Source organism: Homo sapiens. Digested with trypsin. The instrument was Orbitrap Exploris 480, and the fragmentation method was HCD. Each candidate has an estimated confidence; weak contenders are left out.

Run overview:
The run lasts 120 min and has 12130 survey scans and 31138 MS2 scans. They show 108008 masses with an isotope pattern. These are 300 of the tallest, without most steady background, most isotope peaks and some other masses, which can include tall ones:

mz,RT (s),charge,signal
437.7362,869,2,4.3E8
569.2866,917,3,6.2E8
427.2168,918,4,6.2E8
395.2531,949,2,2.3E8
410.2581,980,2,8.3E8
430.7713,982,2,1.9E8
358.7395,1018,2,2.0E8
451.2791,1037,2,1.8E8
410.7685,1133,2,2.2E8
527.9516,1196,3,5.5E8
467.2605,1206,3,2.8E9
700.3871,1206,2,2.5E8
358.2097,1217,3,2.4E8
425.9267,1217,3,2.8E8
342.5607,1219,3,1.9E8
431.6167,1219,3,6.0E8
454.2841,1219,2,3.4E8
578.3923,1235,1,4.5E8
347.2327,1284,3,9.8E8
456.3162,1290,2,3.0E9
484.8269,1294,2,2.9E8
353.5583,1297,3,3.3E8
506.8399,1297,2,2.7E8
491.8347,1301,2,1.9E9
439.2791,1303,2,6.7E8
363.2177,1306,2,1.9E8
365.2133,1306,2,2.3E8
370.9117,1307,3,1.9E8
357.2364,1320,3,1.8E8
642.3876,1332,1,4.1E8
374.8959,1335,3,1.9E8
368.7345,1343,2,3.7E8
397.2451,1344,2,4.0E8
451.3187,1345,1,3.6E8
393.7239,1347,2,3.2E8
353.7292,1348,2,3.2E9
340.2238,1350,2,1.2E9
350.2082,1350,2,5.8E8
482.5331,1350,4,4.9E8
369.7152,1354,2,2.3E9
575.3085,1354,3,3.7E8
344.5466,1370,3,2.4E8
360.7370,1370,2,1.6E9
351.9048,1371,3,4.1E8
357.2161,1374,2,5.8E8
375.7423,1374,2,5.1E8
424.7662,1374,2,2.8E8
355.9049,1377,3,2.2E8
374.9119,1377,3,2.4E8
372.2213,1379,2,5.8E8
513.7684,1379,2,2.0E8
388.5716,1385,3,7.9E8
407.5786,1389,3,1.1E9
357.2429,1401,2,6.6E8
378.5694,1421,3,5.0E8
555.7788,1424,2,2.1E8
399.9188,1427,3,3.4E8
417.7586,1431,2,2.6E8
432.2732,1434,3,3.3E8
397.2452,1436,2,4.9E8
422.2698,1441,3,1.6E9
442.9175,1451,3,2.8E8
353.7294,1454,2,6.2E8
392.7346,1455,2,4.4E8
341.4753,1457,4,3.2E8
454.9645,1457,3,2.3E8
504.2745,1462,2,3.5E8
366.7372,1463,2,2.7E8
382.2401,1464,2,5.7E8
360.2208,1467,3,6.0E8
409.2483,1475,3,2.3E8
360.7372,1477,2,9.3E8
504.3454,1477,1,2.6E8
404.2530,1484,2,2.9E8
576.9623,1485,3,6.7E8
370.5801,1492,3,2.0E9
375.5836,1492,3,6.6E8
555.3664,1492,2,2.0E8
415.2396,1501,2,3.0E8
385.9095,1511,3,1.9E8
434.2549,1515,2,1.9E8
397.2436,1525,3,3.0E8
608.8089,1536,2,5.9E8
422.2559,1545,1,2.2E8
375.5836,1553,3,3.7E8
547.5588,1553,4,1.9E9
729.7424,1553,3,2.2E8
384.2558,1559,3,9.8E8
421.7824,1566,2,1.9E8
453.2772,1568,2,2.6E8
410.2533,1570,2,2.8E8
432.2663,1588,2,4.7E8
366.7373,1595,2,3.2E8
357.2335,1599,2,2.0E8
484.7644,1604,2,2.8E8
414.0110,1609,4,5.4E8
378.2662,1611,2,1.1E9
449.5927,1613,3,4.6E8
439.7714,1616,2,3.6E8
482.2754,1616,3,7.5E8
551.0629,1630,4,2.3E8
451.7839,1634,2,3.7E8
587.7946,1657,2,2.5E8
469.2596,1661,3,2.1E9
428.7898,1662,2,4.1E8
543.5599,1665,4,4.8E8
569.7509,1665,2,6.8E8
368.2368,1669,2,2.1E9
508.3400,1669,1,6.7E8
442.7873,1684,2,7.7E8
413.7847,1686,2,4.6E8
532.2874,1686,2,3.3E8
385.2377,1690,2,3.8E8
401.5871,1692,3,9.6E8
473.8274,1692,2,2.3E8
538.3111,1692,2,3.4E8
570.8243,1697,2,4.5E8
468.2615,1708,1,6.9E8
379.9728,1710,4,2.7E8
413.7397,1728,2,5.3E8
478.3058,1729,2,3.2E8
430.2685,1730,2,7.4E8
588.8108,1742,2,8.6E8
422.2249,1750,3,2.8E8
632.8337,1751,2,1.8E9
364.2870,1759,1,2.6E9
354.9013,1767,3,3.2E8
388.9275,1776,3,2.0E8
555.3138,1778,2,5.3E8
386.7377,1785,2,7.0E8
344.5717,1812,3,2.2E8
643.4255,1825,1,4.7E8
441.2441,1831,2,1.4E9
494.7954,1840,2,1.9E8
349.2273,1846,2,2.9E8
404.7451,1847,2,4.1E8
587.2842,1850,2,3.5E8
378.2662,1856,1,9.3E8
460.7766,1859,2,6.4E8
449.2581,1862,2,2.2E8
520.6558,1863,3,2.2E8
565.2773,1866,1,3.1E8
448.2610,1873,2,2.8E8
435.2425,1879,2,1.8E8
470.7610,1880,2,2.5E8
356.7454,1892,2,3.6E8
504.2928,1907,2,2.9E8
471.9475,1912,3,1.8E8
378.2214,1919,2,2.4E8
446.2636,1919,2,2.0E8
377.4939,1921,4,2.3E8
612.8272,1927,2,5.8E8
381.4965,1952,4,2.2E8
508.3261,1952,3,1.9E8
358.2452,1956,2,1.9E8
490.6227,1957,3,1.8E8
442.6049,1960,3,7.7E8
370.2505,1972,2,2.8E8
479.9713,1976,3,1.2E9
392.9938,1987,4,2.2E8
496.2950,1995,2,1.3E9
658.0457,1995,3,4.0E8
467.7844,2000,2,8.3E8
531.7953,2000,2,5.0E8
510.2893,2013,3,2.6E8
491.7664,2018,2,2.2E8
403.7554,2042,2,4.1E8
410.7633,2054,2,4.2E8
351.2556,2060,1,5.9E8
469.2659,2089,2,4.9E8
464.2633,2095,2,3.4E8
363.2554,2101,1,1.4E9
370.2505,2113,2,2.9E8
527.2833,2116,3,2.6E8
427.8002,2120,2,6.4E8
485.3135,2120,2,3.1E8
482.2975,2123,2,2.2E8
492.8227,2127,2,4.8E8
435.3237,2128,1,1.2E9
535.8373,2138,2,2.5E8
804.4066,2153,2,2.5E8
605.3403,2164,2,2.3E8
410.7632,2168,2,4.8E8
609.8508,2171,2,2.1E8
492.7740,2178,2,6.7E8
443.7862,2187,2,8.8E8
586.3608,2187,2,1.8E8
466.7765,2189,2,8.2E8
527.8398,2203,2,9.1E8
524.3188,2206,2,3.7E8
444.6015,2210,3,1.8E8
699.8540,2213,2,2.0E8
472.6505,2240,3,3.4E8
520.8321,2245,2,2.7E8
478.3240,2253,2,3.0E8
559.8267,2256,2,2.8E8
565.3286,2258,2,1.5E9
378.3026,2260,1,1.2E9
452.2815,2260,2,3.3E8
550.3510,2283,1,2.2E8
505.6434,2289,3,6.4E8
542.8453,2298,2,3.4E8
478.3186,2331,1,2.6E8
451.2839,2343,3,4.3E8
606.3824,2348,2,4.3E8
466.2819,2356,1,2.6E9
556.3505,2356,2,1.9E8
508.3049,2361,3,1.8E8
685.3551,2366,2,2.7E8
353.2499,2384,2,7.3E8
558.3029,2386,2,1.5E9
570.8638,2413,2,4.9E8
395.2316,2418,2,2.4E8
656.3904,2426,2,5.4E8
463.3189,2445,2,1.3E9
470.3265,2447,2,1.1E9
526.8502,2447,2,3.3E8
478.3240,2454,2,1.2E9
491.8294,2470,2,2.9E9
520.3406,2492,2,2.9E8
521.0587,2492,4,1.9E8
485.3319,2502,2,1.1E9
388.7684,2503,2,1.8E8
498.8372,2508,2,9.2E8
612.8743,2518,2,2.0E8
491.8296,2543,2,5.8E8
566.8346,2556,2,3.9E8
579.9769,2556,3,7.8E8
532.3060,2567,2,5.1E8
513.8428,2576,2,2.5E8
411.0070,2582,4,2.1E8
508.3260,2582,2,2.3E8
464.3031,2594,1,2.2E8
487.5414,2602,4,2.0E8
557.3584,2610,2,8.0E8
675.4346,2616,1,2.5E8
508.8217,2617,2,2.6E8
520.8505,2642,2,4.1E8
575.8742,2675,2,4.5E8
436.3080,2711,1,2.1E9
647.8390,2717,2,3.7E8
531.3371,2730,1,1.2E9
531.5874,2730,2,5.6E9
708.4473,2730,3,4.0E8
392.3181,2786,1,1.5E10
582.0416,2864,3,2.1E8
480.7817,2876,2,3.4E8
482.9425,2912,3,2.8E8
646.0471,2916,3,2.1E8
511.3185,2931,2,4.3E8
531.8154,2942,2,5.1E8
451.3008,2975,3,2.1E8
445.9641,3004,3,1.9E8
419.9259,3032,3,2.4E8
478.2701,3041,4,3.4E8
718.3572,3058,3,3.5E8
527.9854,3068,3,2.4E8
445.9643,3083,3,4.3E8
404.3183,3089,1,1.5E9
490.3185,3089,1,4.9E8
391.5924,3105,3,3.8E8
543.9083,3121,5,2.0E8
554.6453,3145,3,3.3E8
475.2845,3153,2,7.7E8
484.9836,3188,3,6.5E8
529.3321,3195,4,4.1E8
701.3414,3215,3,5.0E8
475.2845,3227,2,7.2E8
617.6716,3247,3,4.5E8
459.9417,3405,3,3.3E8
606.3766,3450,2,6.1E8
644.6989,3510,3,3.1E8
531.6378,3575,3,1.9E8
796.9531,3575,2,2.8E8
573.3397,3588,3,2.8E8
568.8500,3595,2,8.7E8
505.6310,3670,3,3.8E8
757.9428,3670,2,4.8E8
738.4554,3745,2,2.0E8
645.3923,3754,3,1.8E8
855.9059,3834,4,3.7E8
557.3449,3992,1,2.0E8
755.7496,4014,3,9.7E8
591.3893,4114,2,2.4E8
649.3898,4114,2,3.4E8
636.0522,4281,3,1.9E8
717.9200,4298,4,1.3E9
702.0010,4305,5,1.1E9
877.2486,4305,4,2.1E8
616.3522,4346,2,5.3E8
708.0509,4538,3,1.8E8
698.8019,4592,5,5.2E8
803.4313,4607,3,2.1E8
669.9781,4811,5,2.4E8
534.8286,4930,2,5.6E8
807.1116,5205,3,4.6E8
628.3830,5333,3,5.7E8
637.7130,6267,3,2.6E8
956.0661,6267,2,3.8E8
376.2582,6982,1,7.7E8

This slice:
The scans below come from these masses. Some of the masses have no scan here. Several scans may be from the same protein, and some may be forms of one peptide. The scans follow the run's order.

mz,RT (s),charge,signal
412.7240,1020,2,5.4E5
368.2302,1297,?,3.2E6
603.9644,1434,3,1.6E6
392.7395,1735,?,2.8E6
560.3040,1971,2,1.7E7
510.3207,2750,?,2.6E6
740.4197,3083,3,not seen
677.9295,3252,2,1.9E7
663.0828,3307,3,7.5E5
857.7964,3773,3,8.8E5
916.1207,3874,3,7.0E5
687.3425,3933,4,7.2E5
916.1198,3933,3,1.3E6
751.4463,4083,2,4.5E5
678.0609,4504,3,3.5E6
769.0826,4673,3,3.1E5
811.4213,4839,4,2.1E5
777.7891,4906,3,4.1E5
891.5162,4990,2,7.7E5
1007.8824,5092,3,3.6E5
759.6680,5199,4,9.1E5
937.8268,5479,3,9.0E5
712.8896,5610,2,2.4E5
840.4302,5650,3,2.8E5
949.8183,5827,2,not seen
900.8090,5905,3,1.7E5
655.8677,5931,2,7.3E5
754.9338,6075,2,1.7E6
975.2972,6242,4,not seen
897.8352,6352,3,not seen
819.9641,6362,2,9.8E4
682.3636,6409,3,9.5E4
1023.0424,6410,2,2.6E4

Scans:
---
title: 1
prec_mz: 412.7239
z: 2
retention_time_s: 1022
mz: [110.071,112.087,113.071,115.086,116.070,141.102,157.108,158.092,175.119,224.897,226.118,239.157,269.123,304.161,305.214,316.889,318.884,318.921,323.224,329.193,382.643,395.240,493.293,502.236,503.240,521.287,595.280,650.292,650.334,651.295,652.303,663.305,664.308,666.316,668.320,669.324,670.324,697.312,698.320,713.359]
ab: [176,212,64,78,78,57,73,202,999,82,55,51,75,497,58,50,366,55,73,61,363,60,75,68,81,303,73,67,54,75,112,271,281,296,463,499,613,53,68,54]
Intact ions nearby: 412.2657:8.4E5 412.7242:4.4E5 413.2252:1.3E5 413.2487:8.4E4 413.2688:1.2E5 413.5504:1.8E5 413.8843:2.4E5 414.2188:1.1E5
Proposed sequence: unknown

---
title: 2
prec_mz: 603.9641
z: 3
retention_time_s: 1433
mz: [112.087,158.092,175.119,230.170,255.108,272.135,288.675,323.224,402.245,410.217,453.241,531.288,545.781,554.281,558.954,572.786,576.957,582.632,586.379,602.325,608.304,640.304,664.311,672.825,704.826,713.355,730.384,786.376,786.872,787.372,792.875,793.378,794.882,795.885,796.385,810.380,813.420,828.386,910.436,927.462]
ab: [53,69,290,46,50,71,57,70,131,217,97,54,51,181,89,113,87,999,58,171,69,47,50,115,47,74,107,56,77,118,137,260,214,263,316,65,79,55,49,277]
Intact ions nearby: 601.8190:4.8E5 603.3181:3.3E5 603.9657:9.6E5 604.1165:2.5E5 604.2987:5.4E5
Proposed sequence: [+304.2071]-RDQDNM[+15.9949]QAELNR
P(correct): 0.99
Source protein: Kinesin-1 heavy chain (KIF5B, P33176)
Identified fragments:
112.087: Imm-R-NH3
158.092: y1-NH3
175.119: y1
272.135: y2-NH3
288.675: b2(2+)
402.245: y3
410.217: b4(2+)
531.288: y4
582.632: precursor-CH4SO(3+)
602.325: y5
640.304: b8(2+)
704.826: b9(2+)
713.355: y6-NH3
730.384: y6
813.420: y7-CH4SO
927.462: y8-CH4SO

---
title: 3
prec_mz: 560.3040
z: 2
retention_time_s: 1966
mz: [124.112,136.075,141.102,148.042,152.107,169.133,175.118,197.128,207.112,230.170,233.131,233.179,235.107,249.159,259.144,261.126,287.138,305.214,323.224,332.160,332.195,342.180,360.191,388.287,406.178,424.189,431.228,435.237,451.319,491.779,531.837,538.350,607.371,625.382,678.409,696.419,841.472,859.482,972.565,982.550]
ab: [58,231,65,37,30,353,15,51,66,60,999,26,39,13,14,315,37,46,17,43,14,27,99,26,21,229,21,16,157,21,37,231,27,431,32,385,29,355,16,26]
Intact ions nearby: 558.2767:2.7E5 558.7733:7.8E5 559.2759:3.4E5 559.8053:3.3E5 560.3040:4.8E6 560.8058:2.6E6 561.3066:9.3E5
Proposed sequence: M[+15.9949]IYASSK[+304.2071]
P(correct): 0.99
Source protein: Destrin (DSTN, P60981) (or a close relative)
Identified fragments:
136.075: Imm-Y
197.128: b2-CH4SO
207.112: int YA-CO
233.131: a2
235.107: int YA
261.126: b2
305.214: cleaved tag
360.191: b3-CH4SO
406.178: b3-H2O
424.189: b3
431.228: b4-CH4SO
451.319: y1
538.350: y2
607.371: y3-H2O
625.382: y3
678.409: y4-H2O
696.419: y4
841.472: y5-H2O
859.482: y5
972.565: y6

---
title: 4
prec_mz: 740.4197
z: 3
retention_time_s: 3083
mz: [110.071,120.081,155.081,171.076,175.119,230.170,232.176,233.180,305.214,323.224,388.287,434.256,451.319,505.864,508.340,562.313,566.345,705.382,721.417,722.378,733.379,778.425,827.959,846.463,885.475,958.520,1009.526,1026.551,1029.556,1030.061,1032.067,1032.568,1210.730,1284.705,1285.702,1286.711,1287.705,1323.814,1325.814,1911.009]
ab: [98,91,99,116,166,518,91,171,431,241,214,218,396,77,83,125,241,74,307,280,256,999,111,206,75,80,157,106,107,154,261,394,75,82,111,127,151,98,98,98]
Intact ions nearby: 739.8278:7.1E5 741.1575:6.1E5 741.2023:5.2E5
Proposed sequence: [+304.2071]-EQGNIYK[+304.2071]PN[+0.9840]N[+0.9840]K[+304.2071]
P(correct): 0.95
Source protein: Caveolin-1 (CAV1, Q03135)
Identified fragments:
305.214: cleaved tag
434.256: b1
451.319: y1
562.313: b2
566.345: y2
705.382: a4
721.417: b7(2+)
733.379: b4
778.425: y4
846.463: b5
1009.526: b6
1210.730: y5

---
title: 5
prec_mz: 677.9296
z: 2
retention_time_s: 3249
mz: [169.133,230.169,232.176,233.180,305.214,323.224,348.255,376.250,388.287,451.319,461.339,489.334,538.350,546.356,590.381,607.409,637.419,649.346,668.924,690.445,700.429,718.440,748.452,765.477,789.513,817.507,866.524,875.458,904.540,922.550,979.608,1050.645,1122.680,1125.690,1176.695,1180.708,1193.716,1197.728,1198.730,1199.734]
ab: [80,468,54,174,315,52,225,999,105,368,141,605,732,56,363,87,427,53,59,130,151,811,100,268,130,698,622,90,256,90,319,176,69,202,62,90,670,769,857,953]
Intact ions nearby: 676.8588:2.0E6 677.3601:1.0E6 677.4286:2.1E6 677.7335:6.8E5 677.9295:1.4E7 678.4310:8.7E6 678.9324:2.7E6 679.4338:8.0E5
Proposed sequence: [+304.2071]-AITQVSK[+304.2071]
P(correct): 0.50
Lower-ranked matches: [+304.2071]-ALTQVSK[+304.2071] (confidence 0.50)
These differ only by I and L, which have the same mass.
Source protein: Insulin-like growth factor-binding protein 7 (IGFBP7, Q16270) (or a close relative)
Identified fragments for the leading candidate:
305.214: cleaved tag
348.255: a1
376.250: b1
451.319: y1
461.339: a2
489.334: b2
538.350: y2
590.381: b3
637.419: y3
668.924: precursor-H2O(2+)
690.445: a4
700.429: b4-H2O
718.440: b4
748.452: y4-NH3
765.477: y4
789.513: a5
817.507: b5
866.524: y5
904.540: b6
979.608: y6

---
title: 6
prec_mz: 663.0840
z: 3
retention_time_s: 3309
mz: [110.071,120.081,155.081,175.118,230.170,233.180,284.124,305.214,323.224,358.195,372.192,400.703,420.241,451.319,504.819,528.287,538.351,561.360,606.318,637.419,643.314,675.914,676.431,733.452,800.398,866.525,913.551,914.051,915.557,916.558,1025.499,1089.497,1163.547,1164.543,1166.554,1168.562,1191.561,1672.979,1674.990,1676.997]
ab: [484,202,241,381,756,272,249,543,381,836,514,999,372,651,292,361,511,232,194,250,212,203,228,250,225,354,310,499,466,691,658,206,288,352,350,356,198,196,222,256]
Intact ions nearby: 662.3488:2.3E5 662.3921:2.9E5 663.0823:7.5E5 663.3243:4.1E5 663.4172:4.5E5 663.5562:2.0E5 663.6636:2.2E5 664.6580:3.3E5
Proposed sequence: [+304.2071]-GE[+14.0157]K[+304.2071]AITQVSK[+304.2071]
P(correct): 0.85
Source protein: Insulin-like growth factor-binding protein 7 (IGFBP7, Q16270)
Identified fragments:
305.214: cleaved tag
451.319: y1
504.819: b4(2+)
538.351: y2
561.360: b5(2+)
637.419: y3
675.914: b7(2+)
866.525: y5

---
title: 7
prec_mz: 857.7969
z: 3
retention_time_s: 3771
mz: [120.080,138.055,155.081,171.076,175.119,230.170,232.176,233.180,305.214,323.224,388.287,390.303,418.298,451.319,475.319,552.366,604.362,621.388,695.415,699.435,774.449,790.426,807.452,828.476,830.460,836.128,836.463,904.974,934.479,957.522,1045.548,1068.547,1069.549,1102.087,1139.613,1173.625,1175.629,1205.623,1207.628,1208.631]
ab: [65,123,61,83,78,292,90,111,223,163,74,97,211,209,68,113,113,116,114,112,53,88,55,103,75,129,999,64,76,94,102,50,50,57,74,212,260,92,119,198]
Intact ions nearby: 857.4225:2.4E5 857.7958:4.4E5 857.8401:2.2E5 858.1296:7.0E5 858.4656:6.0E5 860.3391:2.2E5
Proposed sequence: [+304.2071]-LGEGEGSM[+15.9949]TK[+304.2071]EEFTK[+304.2071]
P(correct): 0.99
Source protein: Sorting nexin-6 (SNX6, Q9UNH7)
Identified fragments:
120.080: Imm-F
305.214: cleaved tag
390.303: a1
418.298: b1
451.319: y1
475.319: b2
552.366: y2
604.362: b3
695.415: y6(2+)
699.435: y3
790.426: b5
828.476: y4
836.463: precursor-CH4SO(3+)
934.479: b7
957.522: y5
1068.547: y14-H2O(2+)

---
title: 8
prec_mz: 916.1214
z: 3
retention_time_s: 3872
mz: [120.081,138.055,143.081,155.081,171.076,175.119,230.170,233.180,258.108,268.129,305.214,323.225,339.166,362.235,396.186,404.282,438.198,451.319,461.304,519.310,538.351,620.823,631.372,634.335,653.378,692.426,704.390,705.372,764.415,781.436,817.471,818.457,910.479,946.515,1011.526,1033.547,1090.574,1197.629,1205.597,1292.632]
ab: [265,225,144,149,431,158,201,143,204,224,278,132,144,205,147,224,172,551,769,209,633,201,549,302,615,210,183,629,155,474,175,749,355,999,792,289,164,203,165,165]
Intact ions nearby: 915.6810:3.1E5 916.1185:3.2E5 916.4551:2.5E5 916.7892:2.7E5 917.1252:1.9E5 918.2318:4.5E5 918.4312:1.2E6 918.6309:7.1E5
Proposed sequence: [+304.2071]-VDN[+0.9840]ALQSGN[+0.9840]SQESVTEQDSK[+304.2071]
P(correct): 0.98
Source protein: Immunoglobulin kappa light chain (P0DOX7) (or a close relative)
Identified fragments:
258.108: int QE
305.214: cleaved tag
404.282: b1
451.319: y1
519.310: b2
538.351: y2
634.335: b3
653.378: y3
705.372: b4
764.415: y4-NH3
781.436: y4
818.457: b5
910.479: y5
946.515: b6
1011.526: y6
1033.547: b7
1090.574: b8
1197.629: y8
1205.597: b9
1292.632: b10

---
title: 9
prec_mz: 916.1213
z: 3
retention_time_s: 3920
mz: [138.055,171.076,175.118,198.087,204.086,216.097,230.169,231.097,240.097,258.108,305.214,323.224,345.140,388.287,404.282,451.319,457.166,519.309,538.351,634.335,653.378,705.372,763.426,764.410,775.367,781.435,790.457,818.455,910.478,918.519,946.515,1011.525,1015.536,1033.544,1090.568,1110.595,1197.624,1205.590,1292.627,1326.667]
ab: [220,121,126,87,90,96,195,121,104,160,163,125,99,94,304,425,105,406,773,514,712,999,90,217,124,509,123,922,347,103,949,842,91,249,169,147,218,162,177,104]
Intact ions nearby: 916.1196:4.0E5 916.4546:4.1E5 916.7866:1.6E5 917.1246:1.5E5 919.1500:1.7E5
Same precursor as scan 8. Recurring here: scan 8's b10, y1, y2, y3, y4, y5, y6 and y8.
Proposed sequence: [+304.2071]-VDN[+0.9840]ALQSGN[+0.9840]SQESVTEQDSK[+304.2071]
P(correct): 0.99
Source protein: Immunoglobulin kappa light chain (P0DOX7) (or a close relative)
Identified fragments:
198.087: int QS-H2O
216.097: int QS
231.097: int TE
240.097: int QE-H2O
258.108: int QE
305.214: cleaved tag
345.140: int SQE
404.282: b1
451.319: y1
519.309: b2
538.351: y2
634.335: b3
653.378: y3
705.372: b4
763.426: y4-H2O
764.410: y4-NH3
781.435: y4
790.457: a5
818.455: b5
910.478: y5
918.519: a6
946.515: b6
1011.525: y6
1015.536: b7-H2O
1033.544: b7
1090.568: b8
1110.595: y7
1197.624: y8
1205.590: b9
1292.627: b10
1326.667: y9

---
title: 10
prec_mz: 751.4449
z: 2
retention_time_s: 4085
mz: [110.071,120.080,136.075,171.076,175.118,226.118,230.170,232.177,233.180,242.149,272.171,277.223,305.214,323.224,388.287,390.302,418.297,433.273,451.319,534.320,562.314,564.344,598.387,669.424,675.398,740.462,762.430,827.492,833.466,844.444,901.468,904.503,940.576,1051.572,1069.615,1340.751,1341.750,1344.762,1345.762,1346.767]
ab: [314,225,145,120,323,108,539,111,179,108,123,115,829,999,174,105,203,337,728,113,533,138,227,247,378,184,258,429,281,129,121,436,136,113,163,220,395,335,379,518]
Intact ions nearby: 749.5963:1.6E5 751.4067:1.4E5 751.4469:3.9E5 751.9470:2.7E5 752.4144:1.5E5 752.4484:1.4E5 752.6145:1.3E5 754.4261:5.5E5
Proposed sequence: [+304.2071]-QEISAAFK[+304.2071]
P(correct): 0.99
Source protein: Annexin A5 (ANXA5, P08758)
Identified fragments:
120.080: Imm-F
305.214: cleaved tag
433.273: b1
451.319: y1
534.320: a2
562.314: b2
598.387: y2
669.424: y3
675.398: b3
740.462: y4
762.430: b4
827.492: y5
833.466: b5
904.503: b6
940.576: y6
1051.572: b7
1069.615: y7

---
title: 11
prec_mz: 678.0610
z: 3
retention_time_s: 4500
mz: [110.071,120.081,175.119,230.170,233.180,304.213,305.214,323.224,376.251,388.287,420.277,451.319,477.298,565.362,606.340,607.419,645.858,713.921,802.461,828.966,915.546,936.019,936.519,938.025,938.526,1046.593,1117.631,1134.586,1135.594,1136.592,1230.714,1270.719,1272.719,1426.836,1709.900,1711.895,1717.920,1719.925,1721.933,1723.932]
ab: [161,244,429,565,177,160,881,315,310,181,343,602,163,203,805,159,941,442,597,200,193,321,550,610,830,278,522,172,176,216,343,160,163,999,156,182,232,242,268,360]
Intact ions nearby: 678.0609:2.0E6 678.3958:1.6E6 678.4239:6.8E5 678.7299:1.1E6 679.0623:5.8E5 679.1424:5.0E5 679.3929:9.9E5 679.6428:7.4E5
Proposed sequence: [+304.2071]-ATEPVIAFYEK[+304.2071]R
P(correct): 0.99
Source protein: Adenylate kinase isoenzyme 1 (AK1, P00568)
Identified fragments:
120.081: Imm-F
175.119: y1
304.213: y2(2+)
305.214: cleaved tag
376.251: b1
477.298: b2
606.340: b3
607.419: y2
713.921: y9(2+)
802.461: b5
828.966: y11(2+)
915.546: b6
1046.593: y5
1117.631: y6
1230.714: y7
1426.836: y9

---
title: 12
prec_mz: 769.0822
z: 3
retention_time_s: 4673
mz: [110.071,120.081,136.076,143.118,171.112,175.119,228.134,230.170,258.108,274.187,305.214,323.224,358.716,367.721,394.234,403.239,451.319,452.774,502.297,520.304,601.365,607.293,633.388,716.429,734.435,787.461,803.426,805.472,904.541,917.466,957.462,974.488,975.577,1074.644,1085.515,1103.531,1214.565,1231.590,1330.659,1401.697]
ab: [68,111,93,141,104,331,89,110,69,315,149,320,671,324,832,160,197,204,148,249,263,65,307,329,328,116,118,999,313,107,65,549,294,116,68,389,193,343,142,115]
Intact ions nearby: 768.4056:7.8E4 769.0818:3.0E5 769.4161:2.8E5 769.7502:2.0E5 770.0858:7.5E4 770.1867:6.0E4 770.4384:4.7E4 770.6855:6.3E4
Proposed sequence: [+304.2071]-GTGLTAVAVQEGNSDVVEVR
P(correct): 0.99
Source protein: Sushi domain-containing protein 2 (SUSD2, Q9UGT4)
Identified fragments:
143.118: int GL-CO
171.112: int GL
175.119: y1
228.134: int VQ
258.108: int QE
274.187: y2
305.214: cleaved tag
502.297: y4
520.304: b3
601.365: y5
607.293: y11-H2O(2+)
633.388: b4
716.429: b5-H2O
734.435: b5
787.461: b6-H2O
803.426: y7
805.472: b6
904.541: b7
917.466: y8
957.462: y9-NH3
974.488: y9
975.577: b8
1074.644: b9
1085.515: y10-H2O
1103.531: y10
1214.565: y11-NH3
1231.590: y11
1330.659: y12
1401.697: y13

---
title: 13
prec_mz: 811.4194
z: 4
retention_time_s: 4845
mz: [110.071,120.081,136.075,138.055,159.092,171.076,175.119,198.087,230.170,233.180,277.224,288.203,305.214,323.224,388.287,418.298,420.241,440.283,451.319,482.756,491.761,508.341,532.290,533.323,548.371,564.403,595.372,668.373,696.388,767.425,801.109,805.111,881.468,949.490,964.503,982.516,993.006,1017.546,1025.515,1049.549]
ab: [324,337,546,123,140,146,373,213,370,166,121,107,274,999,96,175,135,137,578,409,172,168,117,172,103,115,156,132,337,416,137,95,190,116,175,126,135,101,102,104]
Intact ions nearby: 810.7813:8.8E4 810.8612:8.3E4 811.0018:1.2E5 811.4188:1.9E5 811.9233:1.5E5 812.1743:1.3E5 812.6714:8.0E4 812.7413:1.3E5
Proposed sequence: [+304.2071]-DLYANTVLSGGTTM[+15.9949]YPGIADRM[+15.9949]QK[+304.2071]
P(correct): 0.90
Source protein: Actin, cytoplasmic 2 (ACTG1, P63261) (or a close relative)
Identified fragments:
136.075: Imm-Y
305.214: cleaved tag
420.241: b1
451.319: y1
533.323: b2
668.373: y9(2+)
696.388: b3
767.425: b4
881.468: b5
964.503: b6-H2O
982.516: b6

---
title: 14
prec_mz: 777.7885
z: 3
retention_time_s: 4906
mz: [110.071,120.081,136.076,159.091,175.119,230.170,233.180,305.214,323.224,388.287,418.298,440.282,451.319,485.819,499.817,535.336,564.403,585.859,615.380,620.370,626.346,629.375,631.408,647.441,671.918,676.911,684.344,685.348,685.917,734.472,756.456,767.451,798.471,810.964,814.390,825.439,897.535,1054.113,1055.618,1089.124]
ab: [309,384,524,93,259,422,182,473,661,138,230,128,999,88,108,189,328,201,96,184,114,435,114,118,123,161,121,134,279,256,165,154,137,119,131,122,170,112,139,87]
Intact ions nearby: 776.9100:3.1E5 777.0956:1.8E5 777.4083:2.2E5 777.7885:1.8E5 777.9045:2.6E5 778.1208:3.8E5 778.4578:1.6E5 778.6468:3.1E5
Proposed sequence: [+304.2071]-K[+304.2071]NFATSLYSM[+15.9949]IK[+304.2071]
P(correct): 0.99
Source protein: Annexin A5 (ANXA5, P08758)
Identified fragments:
120.081: Imm-F
136.076: Imm-Y
305.214: cleaved tag
451.319: y1
499.817: b3(2+)
535.336: b4(2+)
564.403: y2
585.859: b5(2+)
620.370: b6-H2O(2+)
629.375: b6(2+)
647.441: y3-CH4SO
676.911: b7-H2O(2+)
685.917: b7(2+)
734.472: y4-CH4SO
756.456: precursor-CH4SO(3+)
767.451: b8(2+)
798.471: y4
810.964: b9(2+)
897.535: y5-CH4SO

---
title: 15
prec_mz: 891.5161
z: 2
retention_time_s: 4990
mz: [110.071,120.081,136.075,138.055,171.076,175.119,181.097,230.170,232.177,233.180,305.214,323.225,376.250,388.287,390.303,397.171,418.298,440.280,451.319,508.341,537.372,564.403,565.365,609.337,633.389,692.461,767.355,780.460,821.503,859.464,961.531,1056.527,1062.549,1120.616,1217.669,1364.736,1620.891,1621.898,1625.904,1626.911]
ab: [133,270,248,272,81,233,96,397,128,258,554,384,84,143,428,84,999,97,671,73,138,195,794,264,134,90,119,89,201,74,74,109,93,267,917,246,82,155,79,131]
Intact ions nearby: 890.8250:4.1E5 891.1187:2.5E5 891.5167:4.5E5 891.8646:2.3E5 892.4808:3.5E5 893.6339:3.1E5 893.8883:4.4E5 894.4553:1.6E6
Proposed sequence: [+304.2071]-IFPPSDEQLK[+304.2071]
P(correct): 0.99
Source protein: Immunoglobulin kappa light chain (P0DOX7) (or a close relative)
Identified fragments:
120.081: Imm-F
305.214: cleaved tag
390.303: a1
397.171: int PPSD
418.298: b1
451.319: y1
537.372: a2
564.403: y2
565.365: b2
609.337: y8(2+)
692.461: y3
821.503: y4
961.531: b6
1120.616: y7
1217.669: y8
1364.736: y9

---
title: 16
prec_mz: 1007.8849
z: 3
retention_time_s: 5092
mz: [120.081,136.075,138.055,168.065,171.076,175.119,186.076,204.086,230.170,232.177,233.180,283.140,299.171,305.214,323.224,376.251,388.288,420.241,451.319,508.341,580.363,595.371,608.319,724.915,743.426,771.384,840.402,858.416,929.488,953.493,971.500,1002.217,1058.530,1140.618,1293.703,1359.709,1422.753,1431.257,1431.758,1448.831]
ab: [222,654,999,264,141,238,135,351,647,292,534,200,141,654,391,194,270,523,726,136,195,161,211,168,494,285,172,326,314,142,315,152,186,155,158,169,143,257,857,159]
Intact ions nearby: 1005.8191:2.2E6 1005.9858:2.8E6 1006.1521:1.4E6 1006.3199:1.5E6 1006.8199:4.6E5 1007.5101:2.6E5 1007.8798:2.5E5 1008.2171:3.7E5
Proposed sequence: [+304.2071]-DSTYSLSSTLTLSK[+304.2071]ADYEK[+304.2071]
P(correct): 0.99
Source protein: Immunoglobulin kappa light chain (P0DOX7) (or a close relative)
Identified fragments:
136.075: Imm-Y
305.214: cleaved tag
420.241: b1
451.319: y1
580.363: y2
608.319: b3
724.915: y7(2+)
743.426: y3
771.384: b4
840.402: b5-H2O
858.416: b5
929.488: y5
953.493: b6-H2O
971.500: b6
1002.217: precursor-NH3(3+)
1058.530: b7
1448.831: y7

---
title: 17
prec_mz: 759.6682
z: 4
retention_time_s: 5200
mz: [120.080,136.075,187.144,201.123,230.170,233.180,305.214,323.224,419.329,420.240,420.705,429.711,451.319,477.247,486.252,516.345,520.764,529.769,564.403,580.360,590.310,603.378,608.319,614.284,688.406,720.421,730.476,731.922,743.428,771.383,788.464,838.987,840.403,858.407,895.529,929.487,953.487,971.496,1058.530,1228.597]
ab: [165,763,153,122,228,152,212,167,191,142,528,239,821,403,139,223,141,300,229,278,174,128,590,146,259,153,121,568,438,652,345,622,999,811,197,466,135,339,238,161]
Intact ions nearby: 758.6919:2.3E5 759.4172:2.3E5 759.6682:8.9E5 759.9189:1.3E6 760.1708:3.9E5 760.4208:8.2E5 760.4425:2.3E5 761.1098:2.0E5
Proposed sequence: no reliable match

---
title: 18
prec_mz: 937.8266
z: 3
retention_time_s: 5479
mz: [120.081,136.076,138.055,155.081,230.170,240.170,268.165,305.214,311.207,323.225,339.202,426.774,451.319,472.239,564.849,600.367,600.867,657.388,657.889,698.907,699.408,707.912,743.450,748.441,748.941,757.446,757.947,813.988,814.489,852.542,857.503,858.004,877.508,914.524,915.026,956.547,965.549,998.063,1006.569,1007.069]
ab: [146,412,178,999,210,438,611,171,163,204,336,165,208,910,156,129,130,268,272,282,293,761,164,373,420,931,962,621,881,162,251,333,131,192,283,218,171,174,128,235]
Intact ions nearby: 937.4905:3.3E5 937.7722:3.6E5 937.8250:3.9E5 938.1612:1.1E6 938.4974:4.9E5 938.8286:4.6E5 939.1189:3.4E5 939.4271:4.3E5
Proposed sequence: [+304.2071]-K[+304.2071]DLYANTVLSGGTTM[+15.9949]YPGIAD
P(correct): 0.95
Source protein: Actin, cytoplasmic 2 (ACTG1, P63261) (or a close relative)
Identified fragments:
136.076: Imm-Y
155.081: int PG
268.165: int PGI
305.214: cleaved tag
339.202: int PGIA
426.774: b2(2+)
472.239: y5
564.849: b4(2+)
600.367: b5(2+)
600.867: b5(2+) iso1
657.388: b6(2+)
657.889: b6(2+) iso1
698.907: b7-H2O(2+)
699.408: b7-H2O(2+) iso1
707.912: b7(2+)
748.441: b8-H2O(2+)
748.941: b8-H2O(2+) iso1
757.446: b8(2+)
757.947: b8(2+) iso1
813.988: b9(2+)
814.489: b9(2+) iso1
852.542: b2
857.503: b10(2+)
858.004: b10(2+) iso1
877.508: b11-NH3(2+)
914.524: b12(2+)
915.026: b12(2+) iso1
1006.569: b14-H2O(2+)
1007.069: b14-NH3(2+)

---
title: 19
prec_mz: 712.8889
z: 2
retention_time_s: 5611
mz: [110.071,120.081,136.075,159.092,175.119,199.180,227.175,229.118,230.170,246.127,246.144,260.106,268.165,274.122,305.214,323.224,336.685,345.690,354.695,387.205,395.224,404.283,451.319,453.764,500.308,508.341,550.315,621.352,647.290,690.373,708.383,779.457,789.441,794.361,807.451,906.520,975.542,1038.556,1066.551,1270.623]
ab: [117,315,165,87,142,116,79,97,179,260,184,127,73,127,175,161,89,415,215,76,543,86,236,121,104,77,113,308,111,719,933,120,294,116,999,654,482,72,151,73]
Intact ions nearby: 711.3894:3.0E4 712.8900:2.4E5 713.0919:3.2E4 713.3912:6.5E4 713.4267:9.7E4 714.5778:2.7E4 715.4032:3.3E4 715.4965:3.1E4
Proposed sequence: [+304.2071]-SGTASVVC[+57.0215]LLN
P(correct): 0.99
Source protein: Immunoglobulin kappa light chain (P0DOX7) (or a close relative)
Identified fragments:
199.180: int LL-CO
227.175: int LL
229.118: y2-NH3
246.127: int C[+57.0215]L-CO
246.144: y2
260.106: int VC[+57.0215]
274.122: int C[+57.0215]L
305.214: cleaved tag
387.205: int C[+57.0215]LL
550.315: b3
621.352: b4
690.373: b5-H2O
708.383: b5
779.457: a6
789.441: b6-H2O
807.451: b6
906.520: b7
1038.556: a8
1066.551: b8

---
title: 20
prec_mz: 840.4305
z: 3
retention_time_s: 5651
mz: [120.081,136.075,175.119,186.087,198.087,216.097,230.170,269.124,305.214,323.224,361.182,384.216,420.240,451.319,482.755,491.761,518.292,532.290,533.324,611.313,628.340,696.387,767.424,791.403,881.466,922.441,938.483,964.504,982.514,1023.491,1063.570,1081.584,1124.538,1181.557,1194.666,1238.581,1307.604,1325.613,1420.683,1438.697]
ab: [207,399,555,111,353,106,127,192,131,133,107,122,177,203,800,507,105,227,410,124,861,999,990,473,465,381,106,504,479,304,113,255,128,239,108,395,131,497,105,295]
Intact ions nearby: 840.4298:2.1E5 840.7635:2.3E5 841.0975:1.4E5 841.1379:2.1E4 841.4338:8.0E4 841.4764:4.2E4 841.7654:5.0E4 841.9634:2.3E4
Relative to scan 13, the neutral mass is about 723.38 Da lighter. The peaks in common include that scan's b1, b2, b3, b4, b5 and b6.
Proposed sequence: [+304.2071]-DLYANTVLSGGTTMYPGIADR
P(correct): 0.99
Source protein: Actin, cytoplasmic 2 (ACTG1, P63261) (or a close relative)
Identified fragments:
136.075: Imm-Y
175.119: y1
186.087: int AN
198.087: int NT-H2O
216.097: int NT
305.214: cleaved tag
361.182: y3
420.240: b1
533.324: b2
611.313: y6-NH3
628.340: y6
696.387: b3
767.424: b4
791.403: y7
881.466: b5
922.441: y8
964.504: b6-H2O
982.514: b6
1023.491: y9
1063.570: b7-H2O
1081.584: b7
1124.538: y10
1181.557: y11
1194.666: b8
1238.581: y12
1307.604: y13-H2O
1325.613: y13
1420.683: y14-H2O
1438.697: y14

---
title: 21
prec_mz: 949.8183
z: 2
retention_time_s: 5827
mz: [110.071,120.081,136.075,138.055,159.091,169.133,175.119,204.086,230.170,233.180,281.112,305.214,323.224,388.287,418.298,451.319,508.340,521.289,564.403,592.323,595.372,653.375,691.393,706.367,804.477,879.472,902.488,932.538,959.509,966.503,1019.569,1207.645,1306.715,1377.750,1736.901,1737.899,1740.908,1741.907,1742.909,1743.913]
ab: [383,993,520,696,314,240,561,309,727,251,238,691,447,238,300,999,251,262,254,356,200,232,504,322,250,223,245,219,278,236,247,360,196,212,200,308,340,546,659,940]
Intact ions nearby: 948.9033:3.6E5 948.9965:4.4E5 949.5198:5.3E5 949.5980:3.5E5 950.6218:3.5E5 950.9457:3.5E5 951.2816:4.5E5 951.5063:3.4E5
Proposed sequence: no reliable match

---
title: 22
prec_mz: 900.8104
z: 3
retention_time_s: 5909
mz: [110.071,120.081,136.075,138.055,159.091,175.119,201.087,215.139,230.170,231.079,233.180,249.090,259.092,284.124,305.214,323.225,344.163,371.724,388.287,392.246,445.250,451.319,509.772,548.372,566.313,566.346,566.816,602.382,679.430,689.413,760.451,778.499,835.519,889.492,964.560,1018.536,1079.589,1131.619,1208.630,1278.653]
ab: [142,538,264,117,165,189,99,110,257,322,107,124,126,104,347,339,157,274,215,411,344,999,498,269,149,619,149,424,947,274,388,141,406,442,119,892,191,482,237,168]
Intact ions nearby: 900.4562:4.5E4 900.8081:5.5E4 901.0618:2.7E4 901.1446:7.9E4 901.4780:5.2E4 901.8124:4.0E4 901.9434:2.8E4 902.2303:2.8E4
Proposed sequence: [+304.2071]-SPLSAEELM[+15.9949]TIEDEGVLDK[+304.2071]
P(correct): 0.99
Source protein: Smoothelin (SMTN, P53814)
Identified fragments:
201.087: int AE
215.139: int TI
231.079: int M[+15.9949]T-H2O
249.090: int M[+15.9949]T
259.092: int EE
305.214: cleaved tag
392.246: b1
451.319: y1
566.346: y2
602.382: b3
679.430: y3
689.413: b4
760.451: b5
778.499: y4
835.519: y5
889.492: b6
964.560: y6
1018.536: b7
1079.589: y7
1131.619: b8
1208.630: y8
1278.653: b9

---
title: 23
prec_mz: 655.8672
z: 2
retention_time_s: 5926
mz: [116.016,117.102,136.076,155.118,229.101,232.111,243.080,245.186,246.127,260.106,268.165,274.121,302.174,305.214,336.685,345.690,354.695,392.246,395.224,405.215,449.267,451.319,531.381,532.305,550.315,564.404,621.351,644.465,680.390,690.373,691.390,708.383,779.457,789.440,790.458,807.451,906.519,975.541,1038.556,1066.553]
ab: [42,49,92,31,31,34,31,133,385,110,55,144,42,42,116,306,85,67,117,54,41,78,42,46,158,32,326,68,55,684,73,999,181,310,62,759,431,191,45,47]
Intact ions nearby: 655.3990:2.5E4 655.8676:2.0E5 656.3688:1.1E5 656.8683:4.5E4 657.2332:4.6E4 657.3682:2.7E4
Against scan 19, this peptide measures about 114.04 Da lighter. Shared peaks include that scan's b3, b4, b5, b6, b7 and b8.
Proposed sequence: [+304.2071]-SGTASVVC[+57.0215]LL
P(correct): 0.99
Source protein: Immunoglobulin kappa light chain (P0DOX7) (or a close relative)
Identified fragments:
232.111: int VC[+57.0215]-CO
245.186: y2
246.127: int C[+57.0215]L-CO
260.106: int VC[+57.0215]
274.121: int C[+57.0215]L
305.214: cleaved tag
392.246: b1
405.215: y3
449.267: b2
532.305: b3-H2O
550.315: b3
621.351: b4
680.390: a5
708.383: b5
779.457: a6
789.440: b6-H2O
807.451: b6
906.519: b7
1038.556: a8
1066.553: b8

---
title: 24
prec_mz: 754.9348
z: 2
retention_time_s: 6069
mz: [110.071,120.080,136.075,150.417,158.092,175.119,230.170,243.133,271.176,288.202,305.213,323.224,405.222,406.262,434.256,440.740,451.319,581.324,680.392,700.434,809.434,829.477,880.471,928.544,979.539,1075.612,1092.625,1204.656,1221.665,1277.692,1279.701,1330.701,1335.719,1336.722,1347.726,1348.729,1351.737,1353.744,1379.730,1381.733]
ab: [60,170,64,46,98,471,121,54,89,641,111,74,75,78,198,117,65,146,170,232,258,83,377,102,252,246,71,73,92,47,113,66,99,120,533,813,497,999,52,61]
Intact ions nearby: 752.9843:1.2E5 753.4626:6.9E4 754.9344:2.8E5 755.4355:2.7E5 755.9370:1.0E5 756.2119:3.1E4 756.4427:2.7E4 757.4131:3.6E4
Proposed sequence: [+304.2071]-EFVEAVLELR
P(correct): 0.99
Source protein: Core histone macro-H2A.1 (MACROH2A1, O75367)
Identified fragments:
120.080: Imm-F
158.092: y1-NH3
175.119: y1
243.133: int LE
271.176: y2-NH3
288.202: y2
305.213: cleaved tag
406.262: a1
434.256: b1
581.324: b2
680.392: b3
700.434: y6
809.434: b4
829.477: y7
880.471: b5
928.544: y8
979.539: b6
1075.612: y9
1092.625: b7
1221.665: b8

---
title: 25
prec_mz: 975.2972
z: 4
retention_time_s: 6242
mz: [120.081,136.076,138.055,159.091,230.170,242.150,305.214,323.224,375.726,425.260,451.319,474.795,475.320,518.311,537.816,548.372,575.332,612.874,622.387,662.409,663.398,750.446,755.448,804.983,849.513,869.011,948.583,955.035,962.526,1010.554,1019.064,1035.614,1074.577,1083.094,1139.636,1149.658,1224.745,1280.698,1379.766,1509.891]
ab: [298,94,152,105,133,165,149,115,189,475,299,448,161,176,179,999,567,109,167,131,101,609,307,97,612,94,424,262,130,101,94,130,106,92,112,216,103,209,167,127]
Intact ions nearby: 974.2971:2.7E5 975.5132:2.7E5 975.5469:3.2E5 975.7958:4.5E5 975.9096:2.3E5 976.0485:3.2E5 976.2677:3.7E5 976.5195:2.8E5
Proposed sequence: [+304.2071]-GLFQVVSGGMVLQLQQGDQVWVEK[+304.2071]DPK[+304.2071]
P(correct): 0.99
Source protein: Complement C1q subcomponent subunit A (C1QA, P02745)
Identified fragments:
120.081: Imm-F
159.091: Imm-W
242.150: int LQ
305.214: cleaved tag
451.319: y1
475.320: b2
548.372: y2
612.874: y5(2+)
622.387: b3
662.409: y6(2+)
663.398: y3
750.446: b4
755.448: y7(2+)
804.983: y8(2+)
849.513: b5
869.011: y9(2+)
948.583: b6
955.035: y11(2+)
1010.554: y12-NH3(2+)
1019.064: y12(2+)
1035.614: b7
1074.577: y13-NH3(2+)
1083.094: y13(2+)
1139.636: y14(2+)
1149.658: b9
1224.745: y5
1280.698: b10
1379.766: b11
1509.891: y7

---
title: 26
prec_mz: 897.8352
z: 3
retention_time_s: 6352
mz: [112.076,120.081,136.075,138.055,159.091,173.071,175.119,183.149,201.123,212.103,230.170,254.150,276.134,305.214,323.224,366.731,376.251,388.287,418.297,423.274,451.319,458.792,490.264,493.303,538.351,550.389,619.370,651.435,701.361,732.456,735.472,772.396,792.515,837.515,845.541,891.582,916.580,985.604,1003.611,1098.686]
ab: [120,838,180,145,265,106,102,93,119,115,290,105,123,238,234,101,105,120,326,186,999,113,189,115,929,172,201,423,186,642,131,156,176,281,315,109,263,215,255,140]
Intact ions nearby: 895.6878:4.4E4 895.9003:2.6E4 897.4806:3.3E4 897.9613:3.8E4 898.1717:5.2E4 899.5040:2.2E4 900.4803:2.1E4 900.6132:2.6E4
Proposed sequence: [+304.2071]-IGGSILASLSTFQQM[+15.9949]WISK[+304.2071]
P(correct): 0.98
Source protein: Actin, cytoplasmic 2 (ACTG1, P63261) (or a close relative)
Identified fragments:
120.081: Imm-F
159.091: Imm-W
201.123: int SI
276.134: int FQ
305.214: cleaved tag
418.297: b1
451.319: y1
538.351: y2
619.370: b4
651.435: y3
732.456: b5
837.515: y4
845.541: b6
916.580: b7
985.604: b8-H2O
1003.611: b8
1098.686: b9-H2O

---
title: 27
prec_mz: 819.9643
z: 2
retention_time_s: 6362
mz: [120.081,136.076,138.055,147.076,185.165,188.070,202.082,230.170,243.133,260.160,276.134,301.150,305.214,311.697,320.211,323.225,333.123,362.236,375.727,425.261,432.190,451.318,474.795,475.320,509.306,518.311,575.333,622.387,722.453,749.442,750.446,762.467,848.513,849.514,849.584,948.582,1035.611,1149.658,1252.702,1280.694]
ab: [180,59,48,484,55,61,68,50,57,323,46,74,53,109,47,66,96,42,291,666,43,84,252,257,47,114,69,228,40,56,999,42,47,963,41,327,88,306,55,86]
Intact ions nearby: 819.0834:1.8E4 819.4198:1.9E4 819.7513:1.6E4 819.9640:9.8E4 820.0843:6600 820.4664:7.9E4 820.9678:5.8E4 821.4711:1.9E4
Compared with scan 25, the neutral mass is about 2259.25 Da lighter. The peaks in common include scan 25's b2, b3, b4, b5, b6, b7, b9 and b10.
Proposed sequence: [+304.2071]-GLFQVVSGGMVLQ
P(correct): 0.99
Source protein: Complement C1q subcomponent subunit A (C1QA, P02745)
Identified fragments:
120.081: Imm-F
147.076: y1
202.082: int SGG
243.133: y2-NH3
260.160: y2
276.134: int FQ
301.150: int VSGG
305.214: cleaved tag
333.123: int SGGM
362.236: b1
475.320: b2
622.387: b3
722.453: a4
750.446: b4
849.514: b5
948.582: b6
1035.611: b7
1149.658: b9
1252.702: a10
1280.694: b10

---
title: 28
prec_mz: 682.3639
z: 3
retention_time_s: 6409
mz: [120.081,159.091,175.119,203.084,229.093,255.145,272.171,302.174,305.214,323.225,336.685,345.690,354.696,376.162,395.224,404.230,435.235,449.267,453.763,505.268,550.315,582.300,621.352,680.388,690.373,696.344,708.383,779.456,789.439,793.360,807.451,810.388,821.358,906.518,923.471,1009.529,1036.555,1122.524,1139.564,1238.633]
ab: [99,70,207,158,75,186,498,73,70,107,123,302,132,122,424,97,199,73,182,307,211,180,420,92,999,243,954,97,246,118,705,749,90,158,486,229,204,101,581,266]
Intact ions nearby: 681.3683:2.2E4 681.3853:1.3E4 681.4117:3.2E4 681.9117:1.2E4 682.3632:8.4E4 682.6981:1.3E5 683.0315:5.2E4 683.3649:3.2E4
Against scan 19, the neutral mass is about 620.31 Da heavier. The peaks in common include scan 19's b3, b4, b5, b6 and b7.
Proposed sequence: [+304.2071]-SGTASVVCLLNNFYPR
P(correct): 0.99
Source protein: Immunoglobulin kappa light chain (P0DOX7) (or a close relative)
Identified fragments:
120.081: Imm-F
175.119: y1
203.084: int VC
229.093: int NN
255.145: y2-NH3
272.171: y2
305.214: cleaved tag
376.162: int NNF
435.235: y3
449.267: b2
550.315: b3
582.300: y4
621.352: b4
680.388: a5
690.373: b5-H2O
696.344: y5
708.383: b5
779.456: a6
789.439: b6-H2O
793.360: y6-NH3
807.451: b6
810.388: y6
906.518: b7
923.471: y7
1009.529: b8
1036.555: y8
1139.564: y9
1238.633: y10

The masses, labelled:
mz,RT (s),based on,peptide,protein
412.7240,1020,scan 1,not assigned,-
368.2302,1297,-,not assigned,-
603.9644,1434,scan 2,[+304.2071]-RDQDNM[+15.9949]QAELNR,KIF5B
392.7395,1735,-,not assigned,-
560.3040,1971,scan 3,M[+15.9949]IYASSK[+304.2071],DSTN (or a close relative)
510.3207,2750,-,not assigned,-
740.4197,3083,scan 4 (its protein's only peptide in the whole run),[+304.2071]-EQGNIYK[+304.2071]PN[+0.9840]N[+0.9840]K[+304.2071],CAV1 (rests on one peptide)
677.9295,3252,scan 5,[+304.2071]-AITQVSK[+304.2071] (I or L uncertain),IGFBP7 (or a close relative)
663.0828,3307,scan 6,[+304.2071]-GE[+14.0157]K[+304.2071]AITQVSK[+304.2071],IGFBP7
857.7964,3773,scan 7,[+304.2071]-LGEGEGSM[+15.9949]TK[+304.2071]EEFTK[+304.2071],SNX6
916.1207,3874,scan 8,[+304.2071]-VDN[+0.9840]ALQSGN[+0.9840]SQESVTEQDSK[+304.2071],Immunoglobulin kappa light chain (P0DOX7) (or a close relative)
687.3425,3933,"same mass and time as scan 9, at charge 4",[+304.2071]-VDN[+0.9840]ALQSGN[+0.9840]SQESVTEQDSK[+304.2071],Immunoglobulin kappa light chain (P0DOX7) (or a close relative)
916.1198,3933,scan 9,[+304.2071]-VDN[+0.9840]ALQSGN[+0.9840]SQESVTEQDSK[+304.2071],Immunoglobulin kappa light chain (P0DOX7) (or a close relative)
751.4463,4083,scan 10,[+304.2071]-QEISAAFK[+304.2071],ANXA5
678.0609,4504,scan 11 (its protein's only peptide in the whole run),[+304.2071]-ATEPVIAFYEK[+304.2071]R,AK1 (rests on one peptide)
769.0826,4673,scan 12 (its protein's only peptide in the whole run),[+304.2071]-GTGLTAVAVQEGNSDVVEVR,SUSD2 (rests on one peptide)
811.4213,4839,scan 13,[+304.2071]-DLYANTVLSGGTTM[+15.9949]YPGIADRM[+15.9949]QK[+304.2071],ACTG1 (or a close relative)
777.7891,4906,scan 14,[+304.2071]-K[+304.2071]NFATSLYSM[+15.9949]IK[+304.2071],ANXA5
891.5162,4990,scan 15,[+304.2071]-IFPPSDEQLK[+304.2071],Immunoglobulin kappa light chain (P0DOX7) (or a close relative)
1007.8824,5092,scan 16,[+304.2071]-DSTYSLSSTLTLSK[+304.2071]ADYEK[+304.2071],Immunoglobulin kappa light chain (P0DOX7) (or a close relative)
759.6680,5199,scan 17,not assigned,-
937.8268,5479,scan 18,[+304.2071]-K[+304.2071]DLYANTVLSGGTTM[+15.9949]YPGIAD,ACTG1 (or a close relative)
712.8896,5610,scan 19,[+304.2071]-SGTASVVC[+57.0215]LLN,Immunoglobulin kappa light chain (P0DOX7) (or a close relative)
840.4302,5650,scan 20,[+304.2071]-DLYANTVLSGGTTMYPGIADR,ACTG1 (or a close relative)
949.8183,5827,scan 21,not assigned,-
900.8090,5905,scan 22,[+304.2071]-SPLSAEELM[+15.9949]TIEDEGVLDK[+304.2071],SMTN
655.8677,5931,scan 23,[+304.2071]-SGTASVVC[+57.0215]LL,Immunoglobulin kappa light chain (P0DOX7) (or a close relative)
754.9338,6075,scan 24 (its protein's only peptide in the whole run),[+304.2071]-EFVEAVLELR,MACROH2A1 (rests on one peptide)
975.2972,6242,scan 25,[+304.2071]-GLFQVVSGGMVLQLQQGDQVWVEK[+304.2071]DPK[+304.2071],C1QA
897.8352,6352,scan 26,[+304.2071]-IGGSILASLSTFQQM[+15.9949]WISK[+304.2071],ACTG1 (or a close relative)
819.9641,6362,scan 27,[+304.2071]-GLFQVVSGGMVLQ,C1QA
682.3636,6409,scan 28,[+304.2071]-SGTASVVCLLNNFYPR,Immunoglobulin kappa light chain (P0DOX7) (or a close relative)
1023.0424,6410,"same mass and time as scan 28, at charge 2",[+304.2071]-SGTASVVCLLNNFYPR,Immunoglobulin kappa light chain (P0DOX7) (or a close relative)

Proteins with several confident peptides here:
- Scans 5 and 6: 2 peptides of Insulin-like growth factor-binding protein 7 (IGFBP7, Q16270). These scans cover residues 144-153 of its 282 residues. 1 of the peptides could also come from a close relative.
- Scans 8, 9, 15, 16, 19, 23 and 28: 6 peptides of Immunoglobulin kappa light chain (P0DOX7). These scans cover residues 117-142 and 150-188 of its 214 residues. Each could also come from a close relative.
- Scans 10 and 14: 2 peptides of Annexin A5 (ANXA5, P08758). These scans cover residues 51-58 and 290-301 of its 320 residues.
- Scans 13, 18, 20 and 26: 4 peptides of Actin, cytoplasmic 2 (ACTG1, P63261). These scans cover residues 291-315 and 341-359 of its 375 residues. Each could also come from a close relative.
- Scans 25 and 27: 2 peptides of Complement C1q subcomponent subunit A (C1QA, P02745). These scans cover residues 196-222 of its 245 residues.